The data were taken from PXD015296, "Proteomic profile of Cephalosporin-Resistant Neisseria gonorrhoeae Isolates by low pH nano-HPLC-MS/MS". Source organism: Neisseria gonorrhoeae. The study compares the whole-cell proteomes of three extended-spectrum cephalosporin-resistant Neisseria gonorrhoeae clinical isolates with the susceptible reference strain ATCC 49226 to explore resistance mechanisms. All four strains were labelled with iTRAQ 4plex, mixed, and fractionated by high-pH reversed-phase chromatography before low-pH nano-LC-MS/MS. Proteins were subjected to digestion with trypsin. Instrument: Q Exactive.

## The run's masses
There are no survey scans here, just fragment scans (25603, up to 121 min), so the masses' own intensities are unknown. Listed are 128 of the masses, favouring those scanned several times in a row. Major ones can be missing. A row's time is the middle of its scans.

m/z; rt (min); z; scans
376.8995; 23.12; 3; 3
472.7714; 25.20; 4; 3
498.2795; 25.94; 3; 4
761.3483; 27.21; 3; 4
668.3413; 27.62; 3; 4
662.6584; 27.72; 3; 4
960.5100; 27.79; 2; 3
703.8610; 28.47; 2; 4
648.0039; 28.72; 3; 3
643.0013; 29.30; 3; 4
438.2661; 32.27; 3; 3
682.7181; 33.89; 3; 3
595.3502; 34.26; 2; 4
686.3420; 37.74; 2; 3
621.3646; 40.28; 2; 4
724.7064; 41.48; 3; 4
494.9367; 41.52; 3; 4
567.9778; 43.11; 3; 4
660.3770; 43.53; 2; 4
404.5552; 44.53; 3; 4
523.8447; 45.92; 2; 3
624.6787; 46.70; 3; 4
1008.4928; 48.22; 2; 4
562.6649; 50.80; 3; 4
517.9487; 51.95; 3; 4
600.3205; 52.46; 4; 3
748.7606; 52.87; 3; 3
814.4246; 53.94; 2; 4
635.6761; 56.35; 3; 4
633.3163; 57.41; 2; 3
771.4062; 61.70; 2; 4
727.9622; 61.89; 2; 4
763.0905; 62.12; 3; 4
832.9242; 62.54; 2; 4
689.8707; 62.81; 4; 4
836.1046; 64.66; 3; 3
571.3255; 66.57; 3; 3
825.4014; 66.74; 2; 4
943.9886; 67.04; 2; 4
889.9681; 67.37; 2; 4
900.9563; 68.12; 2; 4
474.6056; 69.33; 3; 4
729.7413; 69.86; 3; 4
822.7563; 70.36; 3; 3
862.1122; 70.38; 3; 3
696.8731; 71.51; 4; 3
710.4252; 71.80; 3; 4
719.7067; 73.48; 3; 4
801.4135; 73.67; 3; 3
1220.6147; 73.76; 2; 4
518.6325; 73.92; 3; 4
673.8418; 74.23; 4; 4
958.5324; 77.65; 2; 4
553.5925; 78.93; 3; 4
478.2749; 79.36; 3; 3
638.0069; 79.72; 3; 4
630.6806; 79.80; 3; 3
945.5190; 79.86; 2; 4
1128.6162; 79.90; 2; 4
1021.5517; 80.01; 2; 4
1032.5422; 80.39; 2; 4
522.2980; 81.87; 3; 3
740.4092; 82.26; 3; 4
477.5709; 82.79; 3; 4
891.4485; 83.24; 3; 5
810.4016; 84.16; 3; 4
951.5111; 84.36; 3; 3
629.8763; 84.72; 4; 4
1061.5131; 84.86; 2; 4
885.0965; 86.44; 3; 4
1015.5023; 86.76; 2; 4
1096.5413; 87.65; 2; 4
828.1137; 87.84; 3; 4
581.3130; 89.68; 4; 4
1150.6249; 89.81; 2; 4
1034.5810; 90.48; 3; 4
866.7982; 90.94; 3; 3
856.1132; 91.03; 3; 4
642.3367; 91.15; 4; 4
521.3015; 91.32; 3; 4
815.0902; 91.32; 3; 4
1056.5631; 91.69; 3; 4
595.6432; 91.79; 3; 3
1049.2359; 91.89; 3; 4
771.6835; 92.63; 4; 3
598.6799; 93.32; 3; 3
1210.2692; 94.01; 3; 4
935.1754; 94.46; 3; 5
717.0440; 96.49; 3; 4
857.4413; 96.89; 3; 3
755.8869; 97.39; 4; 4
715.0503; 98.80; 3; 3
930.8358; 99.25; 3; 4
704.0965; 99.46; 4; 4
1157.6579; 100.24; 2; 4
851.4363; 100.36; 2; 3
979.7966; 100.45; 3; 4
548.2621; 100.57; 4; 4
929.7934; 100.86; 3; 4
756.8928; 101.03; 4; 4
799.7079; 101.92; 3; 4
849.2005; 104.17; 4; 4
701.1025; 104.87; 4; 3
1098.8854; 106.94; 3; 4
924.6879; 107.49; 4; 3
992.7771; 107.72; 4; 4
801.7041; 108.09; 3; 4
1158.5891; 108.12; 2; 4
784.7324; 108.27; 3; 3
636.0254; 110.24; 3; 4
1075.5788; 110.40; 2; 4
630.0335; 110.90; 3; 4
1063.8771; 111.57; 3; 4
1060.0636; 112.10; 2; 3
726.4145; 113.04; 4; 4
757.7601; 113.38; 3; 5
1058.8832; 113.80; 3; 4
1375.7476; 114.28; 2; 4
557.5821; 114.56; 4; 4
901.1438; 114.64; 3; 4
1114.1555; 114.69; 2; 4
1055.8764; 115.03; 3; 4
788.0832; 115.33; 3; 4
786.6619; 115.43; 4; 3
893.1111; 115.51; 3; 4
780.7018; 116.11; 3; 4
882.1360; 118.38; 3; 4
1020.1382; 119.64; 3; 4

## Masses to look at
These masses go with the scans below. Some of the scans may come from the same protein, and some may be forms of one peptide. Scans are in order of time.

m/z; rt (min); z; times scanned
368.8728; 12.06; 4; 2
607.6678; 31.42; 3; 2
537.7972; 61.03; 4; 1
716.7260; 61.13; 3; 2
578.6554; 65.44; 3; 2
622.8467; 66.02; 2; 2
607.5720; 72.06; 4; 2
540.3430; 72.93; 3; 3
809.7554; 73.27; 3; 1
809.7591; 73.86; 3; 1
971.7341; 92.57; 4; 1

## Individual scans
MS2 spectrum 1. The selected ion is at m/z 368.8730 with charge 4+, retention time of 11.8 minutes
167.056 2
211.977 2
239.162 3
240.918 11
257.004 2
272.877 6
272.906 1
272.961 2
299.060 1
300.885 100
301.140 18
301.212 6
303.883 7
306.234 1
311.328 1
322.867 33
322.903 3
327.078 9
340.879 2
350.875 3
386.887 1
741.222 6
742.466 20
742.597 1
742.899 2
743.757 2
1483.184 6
Peaks accounted for: nothing assigned
Best match: unassigned

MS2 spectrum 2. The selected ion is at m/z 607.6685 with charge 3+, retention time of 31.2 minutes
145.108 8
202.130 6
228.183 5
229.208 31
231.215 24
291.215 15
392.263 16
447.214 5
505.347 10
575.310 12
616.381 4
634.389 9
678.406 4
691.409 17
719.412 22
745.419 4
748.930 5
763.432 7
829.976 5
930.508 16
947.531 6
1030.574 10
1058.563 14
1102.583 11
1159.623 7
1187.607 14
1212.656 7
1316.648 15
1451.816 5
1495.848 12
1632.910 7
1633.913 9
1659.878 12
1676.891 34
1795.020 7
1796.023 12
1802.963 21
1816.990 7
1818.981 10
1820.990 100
Peaks accounted for:
y1 +K[+144.1021]	291.215
y2 +T	392.263
y3 +L	505.347
y4 +E	634.389
y5 +E	763.432
y8 +PNQ	1102.583
b1 +[+144.1021]-G	202.130
b3 +MN	447.214
b4 +K[+144.1021]	719.412
b6 +PN	930.508
b7 +Q	1058.563
b8 +E	1187.607
b9 +E	1316.648
y4-H2O	616.381
y5-H2O	745.419
a7	1030.574
p	1820.990
whole tag	145.108
Best match: [+144.1021]-GMNK[+144.1021]PNQEELTK[+144.1021]
Match probability: 99%

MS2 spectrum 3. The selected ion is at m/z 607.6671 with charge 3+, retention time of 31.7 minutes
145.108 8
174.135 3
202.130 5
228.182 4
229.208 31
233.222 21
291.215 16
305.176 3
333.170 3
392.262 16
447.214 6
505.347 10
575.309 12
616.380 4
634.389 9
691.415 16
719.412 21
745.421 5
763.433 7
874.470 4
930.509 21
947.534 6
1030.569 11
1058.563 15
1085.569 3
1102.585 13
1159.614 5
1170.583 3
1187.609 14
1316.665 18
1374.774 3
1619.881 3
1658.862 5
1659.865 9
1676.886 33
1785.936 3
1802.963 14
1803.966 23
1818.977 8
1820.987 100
Same precursor as scan 2. The peaks in common include that scan's b7, b8, y1, y2, y3, y4, y5 and y8.
Peaks accounted for:
y1 +K[+144.1021]	291.215
y2 +T	392.262
y3 +L	505.347
y4 +E	634.389
y5 +E	763.433
y8 +PNQ	1102.585
y9 +K[+144.1021]	1374.774
b1 +[+144.1021]-G	202.130
b2 +M	333.170
b3 +N	447.214
b4 +K[+144.1021]	719.412
b6 +PN	930.509
b7 +Q	1058.563
b8 +E	1187.609
y4-H2O	616.380
y5-H2O	745.421
y6-NH3	874.470
b8-NH3	1170.583
a1	174.135
a2	305.176
a4	691.415
a7	1030.569
a8	1159.614
p	1820.987
whole tag	145.108
Best match: [+144.1021]-GMNK[+144.1021]PNQEELTK[+144.1021]
Match probability: 99%

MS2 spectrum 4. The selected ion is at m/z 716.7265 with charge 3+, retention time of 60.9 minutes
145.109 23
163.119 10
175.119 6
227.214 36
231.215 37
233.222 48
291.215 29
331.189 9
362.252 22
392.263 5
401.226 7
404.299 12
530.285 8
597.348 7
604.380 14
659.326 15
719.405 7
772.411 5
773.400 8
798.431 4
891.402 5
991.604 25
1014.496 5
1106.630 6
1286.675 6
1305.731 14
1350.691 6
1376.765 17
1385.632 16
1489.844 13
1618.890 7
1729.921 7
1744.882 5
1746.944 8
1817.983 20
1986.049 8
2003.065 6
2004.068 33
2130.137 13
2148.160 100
Peaks accounted for:
y1 +K[+144.1021]	291.215
y2 +L	404.299
y4 +AE	604.380
y5 +D	719.405
y6 +K[+144.1021]	991.604
y7 +D	1106.630
y9 +AQ	1305.731
y10 +A	1376.765
y11 +L	1489.844
y12 +E	1618.890
y13 +Q	1746.944
y14 +A	1817.983
b1 +[+144.1021]-W	331.189
b3 +AQ	530.285
b4 +E	659.326
b5 +L	772.411
b13	1744.882
y13-NH3	1729.921
p	2148.160
whole tag	145.109
Best match: [+144.1021]-WAQELAAQDK[+144.1021]DAELK[+144.1021]
Match probability: 99%

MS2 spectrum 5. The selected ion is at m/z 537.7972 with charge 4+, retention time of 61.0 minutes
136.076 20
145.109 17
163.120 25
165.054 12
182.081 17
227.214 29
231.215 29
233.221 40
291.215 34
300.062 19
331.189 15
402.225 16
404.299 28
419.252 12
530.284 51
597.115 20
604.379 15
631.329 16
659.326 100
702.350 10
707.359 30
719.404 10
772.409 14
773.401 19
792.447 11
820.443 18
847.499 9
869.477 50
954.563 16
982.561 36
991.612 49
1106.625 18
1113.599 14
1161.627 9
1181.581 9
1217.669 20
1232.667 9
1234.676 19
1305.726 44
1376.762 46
Same neutral mass as scan 4, at another charge and at about the same time. Shared peaks include that scan's y1, y2, y4, y5, y6, y7, y9 and y10.
Peaks accounted for:
y1 +K[+144.1021]	291.215
y2 +L	404.299
y4 +AE	604.379
y5 +D	719.404
y6 +K[+144.1021]	991.612
y7 +D	1106.625
y8 +Q	1234.676
y9 +A	1305.726
y10 +A	1376.762
b1 +[+144.1021]-W	331.189
b2 +A	402.225
b3 +Q	530.284
b4 +E	659.326
b5 +L	772.409
y8-NH3	1217.669
a4	631.329
whole tag	145.109
Best match: [+144.1021]-WAQELAAQDK[+144.1021]DAELK[+144.1021]
Match probability: 99%

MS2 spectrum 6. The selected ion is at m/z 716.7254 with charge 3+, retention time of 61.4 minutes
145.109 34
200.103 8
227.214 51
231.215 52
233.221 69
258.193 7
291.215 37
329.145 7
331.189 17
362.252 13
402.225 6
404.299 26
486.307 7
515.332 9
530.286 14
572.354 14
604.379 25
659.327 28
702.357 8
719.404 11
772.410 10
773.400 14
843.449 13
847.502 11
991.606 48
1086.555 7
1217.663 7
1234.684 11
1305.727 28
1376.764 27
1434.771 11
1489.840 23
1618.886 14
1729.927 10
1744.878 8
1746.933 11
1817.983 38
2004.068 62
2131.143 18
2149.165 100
Same precursor as scan 4. The peaks in common include scan 4's y5, y6, y9, y10, y11, y12, y13 and y14.
Peaks accounted for:
y1 +K[+144.1021]	291.215
y2 +L	404.299
y4 +AE	604.379
y5 +D	719.404
y6 +K[+144.1021]	991.606
y8 +QD	1234.684
y9 +A	1305.727
y10 +A	1376.764
y11 +L	1489.840
y12 +E	1618.886
y13 +Q	1746.933
y14 +A	1817.983
b1 +[+144.1021]-W	331.189
b2 +A	402.225
b3 +Q	530.286
b4 +E	659.327
b5 +L	772.410
b6 +A	843.449
b13	1744.878
y3-H2O	515.332
y8-NH3	1217.663
y13-NH3	1729.927
int AQ	200.103
int AQE	329.145
whole tag	145.109
Best match: [+144.1021]-WAQELAAQDK[+144.1021]DAELK[+144.1021]
Match probability: 99%

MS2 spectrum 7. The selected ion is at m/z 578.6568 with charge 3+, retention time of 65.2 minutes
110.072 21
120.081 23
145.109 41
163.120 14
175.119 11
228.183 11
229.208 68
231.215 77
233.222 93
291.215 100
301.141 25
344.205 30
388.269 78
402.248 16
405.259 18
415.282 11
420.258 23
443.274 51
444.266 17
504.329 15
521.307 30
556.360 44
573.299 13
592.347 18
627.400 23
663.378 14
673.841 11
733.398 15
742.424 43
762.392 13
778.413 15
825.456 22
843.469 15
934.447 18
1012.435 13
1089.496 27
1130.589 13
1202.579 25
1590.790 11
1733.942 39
Peaks accounted for:
y1 +K[+144.1021]	291.215
y2 +E	420.258
y3 +T	521.307
y4 +A	592.347
y5 +A	663.378
y6 +D	778.413
b2 +[+144.1021]-AQ	344.205
b3 +V	443.274
b4 +L	556.360
b5 +A	627.400
b6 +D	742.424
b7 +T	843.469
y2-H2O	402.248
b7-H2O	825.456
a3	415.282
whole tag	145.109
Best match: [+144.1021]-AQVLADTLDAATEK[+144.1021]
Match probability: 99%

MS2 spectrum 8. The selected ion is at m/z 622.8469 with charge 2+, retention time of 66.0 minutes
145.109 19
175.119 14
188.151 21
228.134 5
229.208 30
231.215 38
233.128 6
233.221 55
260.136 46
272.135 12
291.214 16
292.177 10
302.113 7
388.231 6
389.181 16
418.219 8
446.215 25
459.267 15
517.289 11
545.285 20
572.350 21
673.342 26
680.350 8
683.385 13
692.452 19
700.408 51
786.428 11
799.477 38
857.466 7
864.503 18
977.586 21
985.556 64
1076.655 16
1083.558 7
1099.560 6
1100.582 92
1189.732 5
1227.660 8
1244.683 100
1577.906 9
Peaks accounted for:
y1 +R	175.119
y3 +VN	388.231
y4 +A	459.267
y5 +L	572.350
y6 +Q	700.408
y7 +V	799.477
y8 +W	985.556
b1 +[+144.1021]-D	260.136
b2 +W	446.215
b3 +V	545.285
b4 +Q	673.342
b5 +L	786.428
b6 +A	857.466
y2-NH3	272.135
y6-NH3	683.385
a2	418.219
a3	517.289
p	1244.683
int VQ	228.134
whole tag	145.109
Best match: [+144.1021]-DWVQLAVNR
Match probability: 99%
Looks chimeric with: [+144.1021]-FPYQIVIGDK[+144.1021]EK[+144.1021], 3+, precursor 623.70. Ions: y1 291.214, b4 680.350, y3 692.452, y5 864.503, y6 977.586, y7 1076.655, y8 1189.732, y11 1577.906

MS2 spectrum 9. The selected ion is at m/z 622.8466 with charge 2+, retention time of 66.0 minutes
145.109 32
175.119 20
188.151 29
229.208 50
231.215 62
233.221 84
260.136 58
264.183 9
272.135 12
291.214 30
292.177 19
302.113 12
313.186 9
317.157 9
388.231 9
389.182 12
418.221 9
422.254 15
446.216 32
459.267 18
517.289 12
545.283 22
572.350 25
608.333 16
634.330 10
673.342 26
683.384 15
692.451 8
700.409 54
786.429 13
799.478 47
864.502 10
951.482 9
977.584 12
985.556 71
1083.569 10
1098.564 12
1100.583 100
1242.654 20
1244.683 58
The same precursor as scan 8 and at about the same time. Shared peaks include scan 8's b5, y1, y3, y4, y5, y6, y7 and y8.
Peaks accounted for:
y1 +R	175.119
y3 +VN	388.231
y4 +A	459.267
y5 +L	572.350
y6 +Q	700.409
y7 +V	799.478
y8 +W	985.556
b1 +[+144.1021]-D	260.136
b2 +W	446.216
b3 +V	545.283
b4 +Q	673.342
b5 +L	786.429
y2-NH3	272.135
y6-NH3	683.384
a2	418.221
a3	517.289
p	1244.683
int QLA	313.186
whole tag	145.109
Best match: [+144.1021]-DWVQLAVNR
Match probability: 99%

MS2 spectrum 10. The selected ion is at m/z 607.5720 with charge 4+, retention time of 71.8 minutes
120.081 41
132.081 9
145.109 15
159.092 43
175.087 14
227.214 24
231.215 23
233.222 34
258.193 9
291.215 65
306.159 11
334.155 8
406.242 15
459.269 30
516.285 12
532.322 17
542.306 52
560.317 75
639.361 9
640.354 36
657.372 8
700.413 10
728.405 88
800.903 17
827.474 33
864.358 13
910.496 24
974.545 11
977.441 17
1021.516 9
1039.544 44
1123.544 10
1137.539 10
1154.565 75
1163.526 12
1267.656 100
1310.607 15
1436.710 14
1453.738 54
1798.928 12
Peaks accounted for:
y1 +K[+144.1021]	291.215
y2 +D	406.242
y4 +PH	640.354
y6 +NR	910.496
y7 +E	1039.544
y8 +D	1154.565
y9 +L	1267.656
y10 +W	1453.738
y11++ +F	800.903
b1 +[+144.1021]-L	258.193
b3 +SN	459.269
b4 +T	560.317
b5 +P	657.372
b6 +A	728.405
b7 +V	827.474
b8 +F	974.545
y8-NH3	1137.539
y10-NH3	1436.710
b4-H2O	542.306
b5-H2O	639.361
a4	532.322
a6	700.413
int FW-CO	306.159
int FW	334.155
imm F	120.081
imm W	159.092
whole tag	145.109
Best match: [+144.1021]-LSNTPAVFWLDENRPHDK[+144.1021]
Match probability: 99%

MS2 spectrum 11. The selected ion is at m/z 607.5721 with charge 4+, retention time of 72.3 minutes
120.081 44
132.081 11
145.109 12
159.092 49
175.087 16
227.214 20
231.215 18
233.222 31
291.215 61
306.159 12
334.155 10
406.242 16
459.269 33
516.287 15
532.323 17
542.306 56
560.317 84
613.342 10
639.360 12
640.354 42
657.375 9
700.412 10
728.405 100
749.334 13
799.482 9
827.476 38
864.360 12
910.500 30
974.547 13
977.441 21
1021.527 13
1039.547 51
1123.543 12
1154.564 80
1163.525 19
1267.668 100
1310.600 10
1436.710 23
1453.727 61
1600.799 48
The same precursor as scan 10. The peaks in common include that scan's b8, y1, y2, y4, y6, y7, y8 and y10.
Peaks accounted for:
y1 +K[+144.1021]	291.215
y2 +D	406.242
y4 +PH	640.354
y6 +NR	910.500
y7 +E	1039.547
y8 +D	1154.564
y10 +WL	1453.727
y11 +F	1600.799
b3 +[+144.1021]-LSN	459.269
b4 +T	560.317
b5 +P	657.375
b6 +A	728.405
b7 +V	827.476
b8 +F	974.547
y7-H2O	1021.527
y10-NH3	1436.710
b4-H2O	542.306
b5-H2O	639.360
a4	532.323
a6	700.412
a7	799.482
int FW-CO	306.159
int FW	334.155
imm F	120.081
imm W	159.092
whole tag	145.109
Best match: [+144.1021]-LSNTPAVFWLDENRPHDK[+144.1021]
Match probability: 99%

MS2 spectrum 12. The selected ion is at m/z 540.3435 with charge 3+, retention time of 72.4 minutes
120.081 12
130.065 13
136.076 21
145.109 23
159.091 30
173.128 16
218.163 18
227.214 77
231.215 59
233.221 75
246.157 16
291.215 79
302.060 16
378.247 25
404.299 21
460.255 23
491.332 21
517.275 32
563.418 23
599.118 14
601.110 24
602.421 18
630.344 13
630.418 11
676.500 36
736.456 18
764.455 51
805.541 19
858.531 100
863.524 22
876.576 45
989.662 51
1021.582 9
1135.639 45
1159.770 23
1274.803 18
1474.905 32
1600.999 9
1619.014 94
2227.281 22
Peaks accounted for:
y1 +K[+144.1021]	291.215
y2 +K[+144.1021]	563.418
y3 +L	676.500
y4 +E	805.541
y5 +A	876.576
y6 +L	989.662
y8 +GI	1159.770
y9 +D	1274.803
b1 +[+144.1021]-T	246.157
b3 +VD	460.255
b4 +G	517.275
a1	218.163
p	1619.014
whole tag	145.109
Best match: [+144.1021]-TVDGILAELK[+144.1021]K[+144.1021]
Match probability: 99%

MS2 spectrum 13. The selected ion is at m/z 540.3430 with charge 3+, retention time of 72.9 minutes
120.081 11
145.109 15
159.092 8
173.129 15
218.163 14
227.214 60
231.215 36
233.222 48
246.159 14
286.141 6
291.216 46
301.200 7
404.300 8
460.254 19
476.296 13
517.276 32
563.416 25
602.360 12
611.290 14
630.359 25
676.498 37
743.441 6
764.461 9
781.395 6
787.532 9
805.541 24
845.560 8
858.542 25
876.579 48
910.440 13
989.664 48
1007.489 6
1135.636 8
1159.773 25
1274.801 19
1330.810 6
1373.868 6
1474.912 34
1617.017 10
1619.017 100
The same precursor as scan 12. The peaks in common include scan 12's y1, y2, y3, y4, y5, y6, y8 and y9.
Peaks accounted for:
y1 +K[+144.1021]	291.216
y2 +K[+144.1021]	563.416
y3 +L	676.498
y4 +E	805.541
y5 +A	876.579
y6 +L	989.664
y8 +GI	1159.773
y9 +D	1274.801
y10 +V	1373.868
b1 +[+144.1021]-T	246.159
b3 +VD	460.254
b4 +G	517.276
b5 +I	630.359
b6 +L	743.441
y4-H2O	787.532
a1	218.163
p	1619.017
int DGI	286.141
whole tag	145.109
Best match: [+144.1021]-TVDGILAELK[+144.1021]K[+144.1021]
Match probability: 99%

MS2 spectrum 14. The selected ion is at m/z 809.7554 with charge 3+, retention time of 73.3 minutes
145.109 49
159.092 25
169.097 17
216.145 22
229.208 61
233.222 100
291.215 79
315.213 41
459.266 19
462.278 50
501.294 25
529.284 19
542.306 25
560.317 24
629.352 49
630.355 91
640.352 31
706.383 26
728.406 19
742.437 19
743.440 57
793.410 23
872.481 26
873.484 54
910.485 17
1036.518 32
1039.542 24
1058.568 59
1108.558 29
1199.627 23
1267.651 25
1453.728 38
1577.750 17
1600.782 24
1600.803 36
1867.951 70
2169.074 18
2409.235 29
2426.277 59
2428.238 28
The same neutral mass as scan 10, in a different charge state. Shared peaks include that scan's b4, b6, y1, y4, y6, y7, y9 and y10.
Peaks accounted for:
y1 +K[+144.1021]	291.215
y4 +PHD	640.352
y6 +NR	910.485
y7 +E	1039.542
y9 +LD	1267.651
y10 +W	1453.728
y11 +F	1600.803
y14 +PAV	1867.951
b3 +[+144.1021]-LSN	459.266
b4 +T	560.317
b6 +PA	728.406
b4-H2O	542.306
imm W	159.092
whole tag	145.109
Best match: [+144.1021]-LSNTPAVFWLDENRPHDK[+144.1021]
Match probability: 90%

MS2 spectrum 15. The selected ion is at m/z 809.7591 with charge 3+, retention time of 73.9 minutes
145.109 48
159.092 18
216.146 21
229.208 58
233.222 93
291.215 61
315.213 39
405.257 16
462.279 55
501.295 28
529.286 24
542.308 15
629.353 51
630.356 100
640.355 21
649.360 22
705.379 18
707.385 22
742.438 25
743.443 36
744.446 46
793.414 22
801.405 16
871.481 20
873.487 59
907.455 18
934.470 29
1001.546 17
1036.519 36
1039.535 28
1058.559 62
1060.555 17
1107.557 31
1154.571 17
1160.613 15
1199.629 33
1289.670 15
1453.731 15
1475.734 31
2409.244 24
Same neutral mass as scan 10, in a different charge state, but 2 min later. Shared peaks include scan 10's y1, y4, y7, y8 and y10.
Peaks accounted for:
y1 +K[+144.1021]	291.215
y4 +PHD	640.355
y7 +ENR	1039.535
y8 +D	1154.571
y10 +WL	1453.731
y14++	934.470
b9	1160.613
b4-H2O	542.308
imm W	159.092
whole tag	145.109
Best match: [+144.1021]-LSNTPAVFWLDENRPHDK[+144.1021]
Match probability: 90%

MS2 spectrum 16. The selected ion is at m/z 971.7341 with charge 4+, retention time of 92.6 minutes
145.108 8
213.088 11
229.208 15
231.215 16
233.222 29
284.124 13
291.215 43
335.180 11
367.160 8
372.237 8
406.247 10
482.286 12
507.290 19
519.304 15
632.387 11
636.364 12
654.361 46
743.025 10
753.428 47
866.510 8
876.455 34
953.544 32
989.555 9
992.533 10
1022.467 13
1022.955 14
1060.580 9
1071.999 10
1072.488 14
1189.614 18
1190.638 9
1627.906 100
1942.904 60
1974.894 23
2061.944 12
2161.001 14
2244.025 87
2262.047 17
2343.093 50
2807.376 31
Peaks accounted for:
y1 +K[+144.1021]	291.215
y2 +D	406.247
y3 +T	507.290
y5 +VF	753.428
y6 +I	866.510
y7 +S	953.544
b3 +[+144.1021]-THV	482.286
b16	1974.894
b17 +S	2061.944
b18 +V	2161.001
b19 +T	2262.047
b5-H2O	636.364
b17-H2O++	1022.467
b17-NH3++	1022.955
b18-H2O++	1071.999
b18-NH3++	1072.488
b19-H2O	2244.025
b20-H2O	2343.093
int PD	213.088
int PDA	284.124
whole tag	145.108
Best match: [+144.1021]-THVATMQSGDFFHNEQSVTVPDATSVSIVFTDK[+144.1021]
Match probability: 90%

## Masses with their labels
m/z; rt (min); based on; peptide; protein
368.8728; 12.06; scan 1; unlabelled; -
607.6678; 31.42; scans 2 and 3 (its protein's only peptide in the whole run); [+144.1021]-GMNK[+144.1021]PNQEELTK[+144.1021]; Uncharacterized protein (A0A1D3E5I4) (rests on one peptide)
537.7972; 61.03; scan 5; [+144.1021]-WAQELAAQDK[+144.1021]DAELK[+144.1021]; icd2
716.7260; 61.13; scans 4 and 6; [+144.1021]-WAQELAAQDK[+144.1021]DAELK[+144.1021]; icd2
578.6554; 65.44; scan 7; [+144.1021]-AQVLADTLDAATEK[+144.1021]; icd2
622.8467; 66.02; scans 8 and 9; [+144.1021]-DWVQLAVNR; icd2
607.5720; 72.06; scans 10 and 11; [+144.1021]-LSNTPAVFWLDENRPHDK[+144.1021]; icd2
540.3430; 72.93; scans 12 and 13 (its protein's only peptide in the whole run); [+144.1021]-TVDGILAELK[+144.1021]K[+144.1021]; pntB (rests on one peptide)
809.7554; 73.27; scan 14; [+144.1021]-LSNTPAVFWLDENRPHDK[+144.1021]; icd2
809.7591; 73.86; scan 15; [+144.1021]-LSNTPAVFWLDENRPHDK[+144.1021]; icd2
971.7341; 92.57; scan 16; [+144.1021]-THVATMQSGDFFHNEQSVTVPDATSVSIVFTDK[+144.1021]; icd2

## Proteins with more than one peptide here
- Scans 4, 5, 6, 7, 8, 9, 10, 11, 14, 15 and 16: 5 peptides of Isocitrate dehydrogenase [NADP] (icd2, A0AB74EG42). These scans cover residues 172-204, 469-477, 480-497, 627-640 and 668-682 of its 741 residues.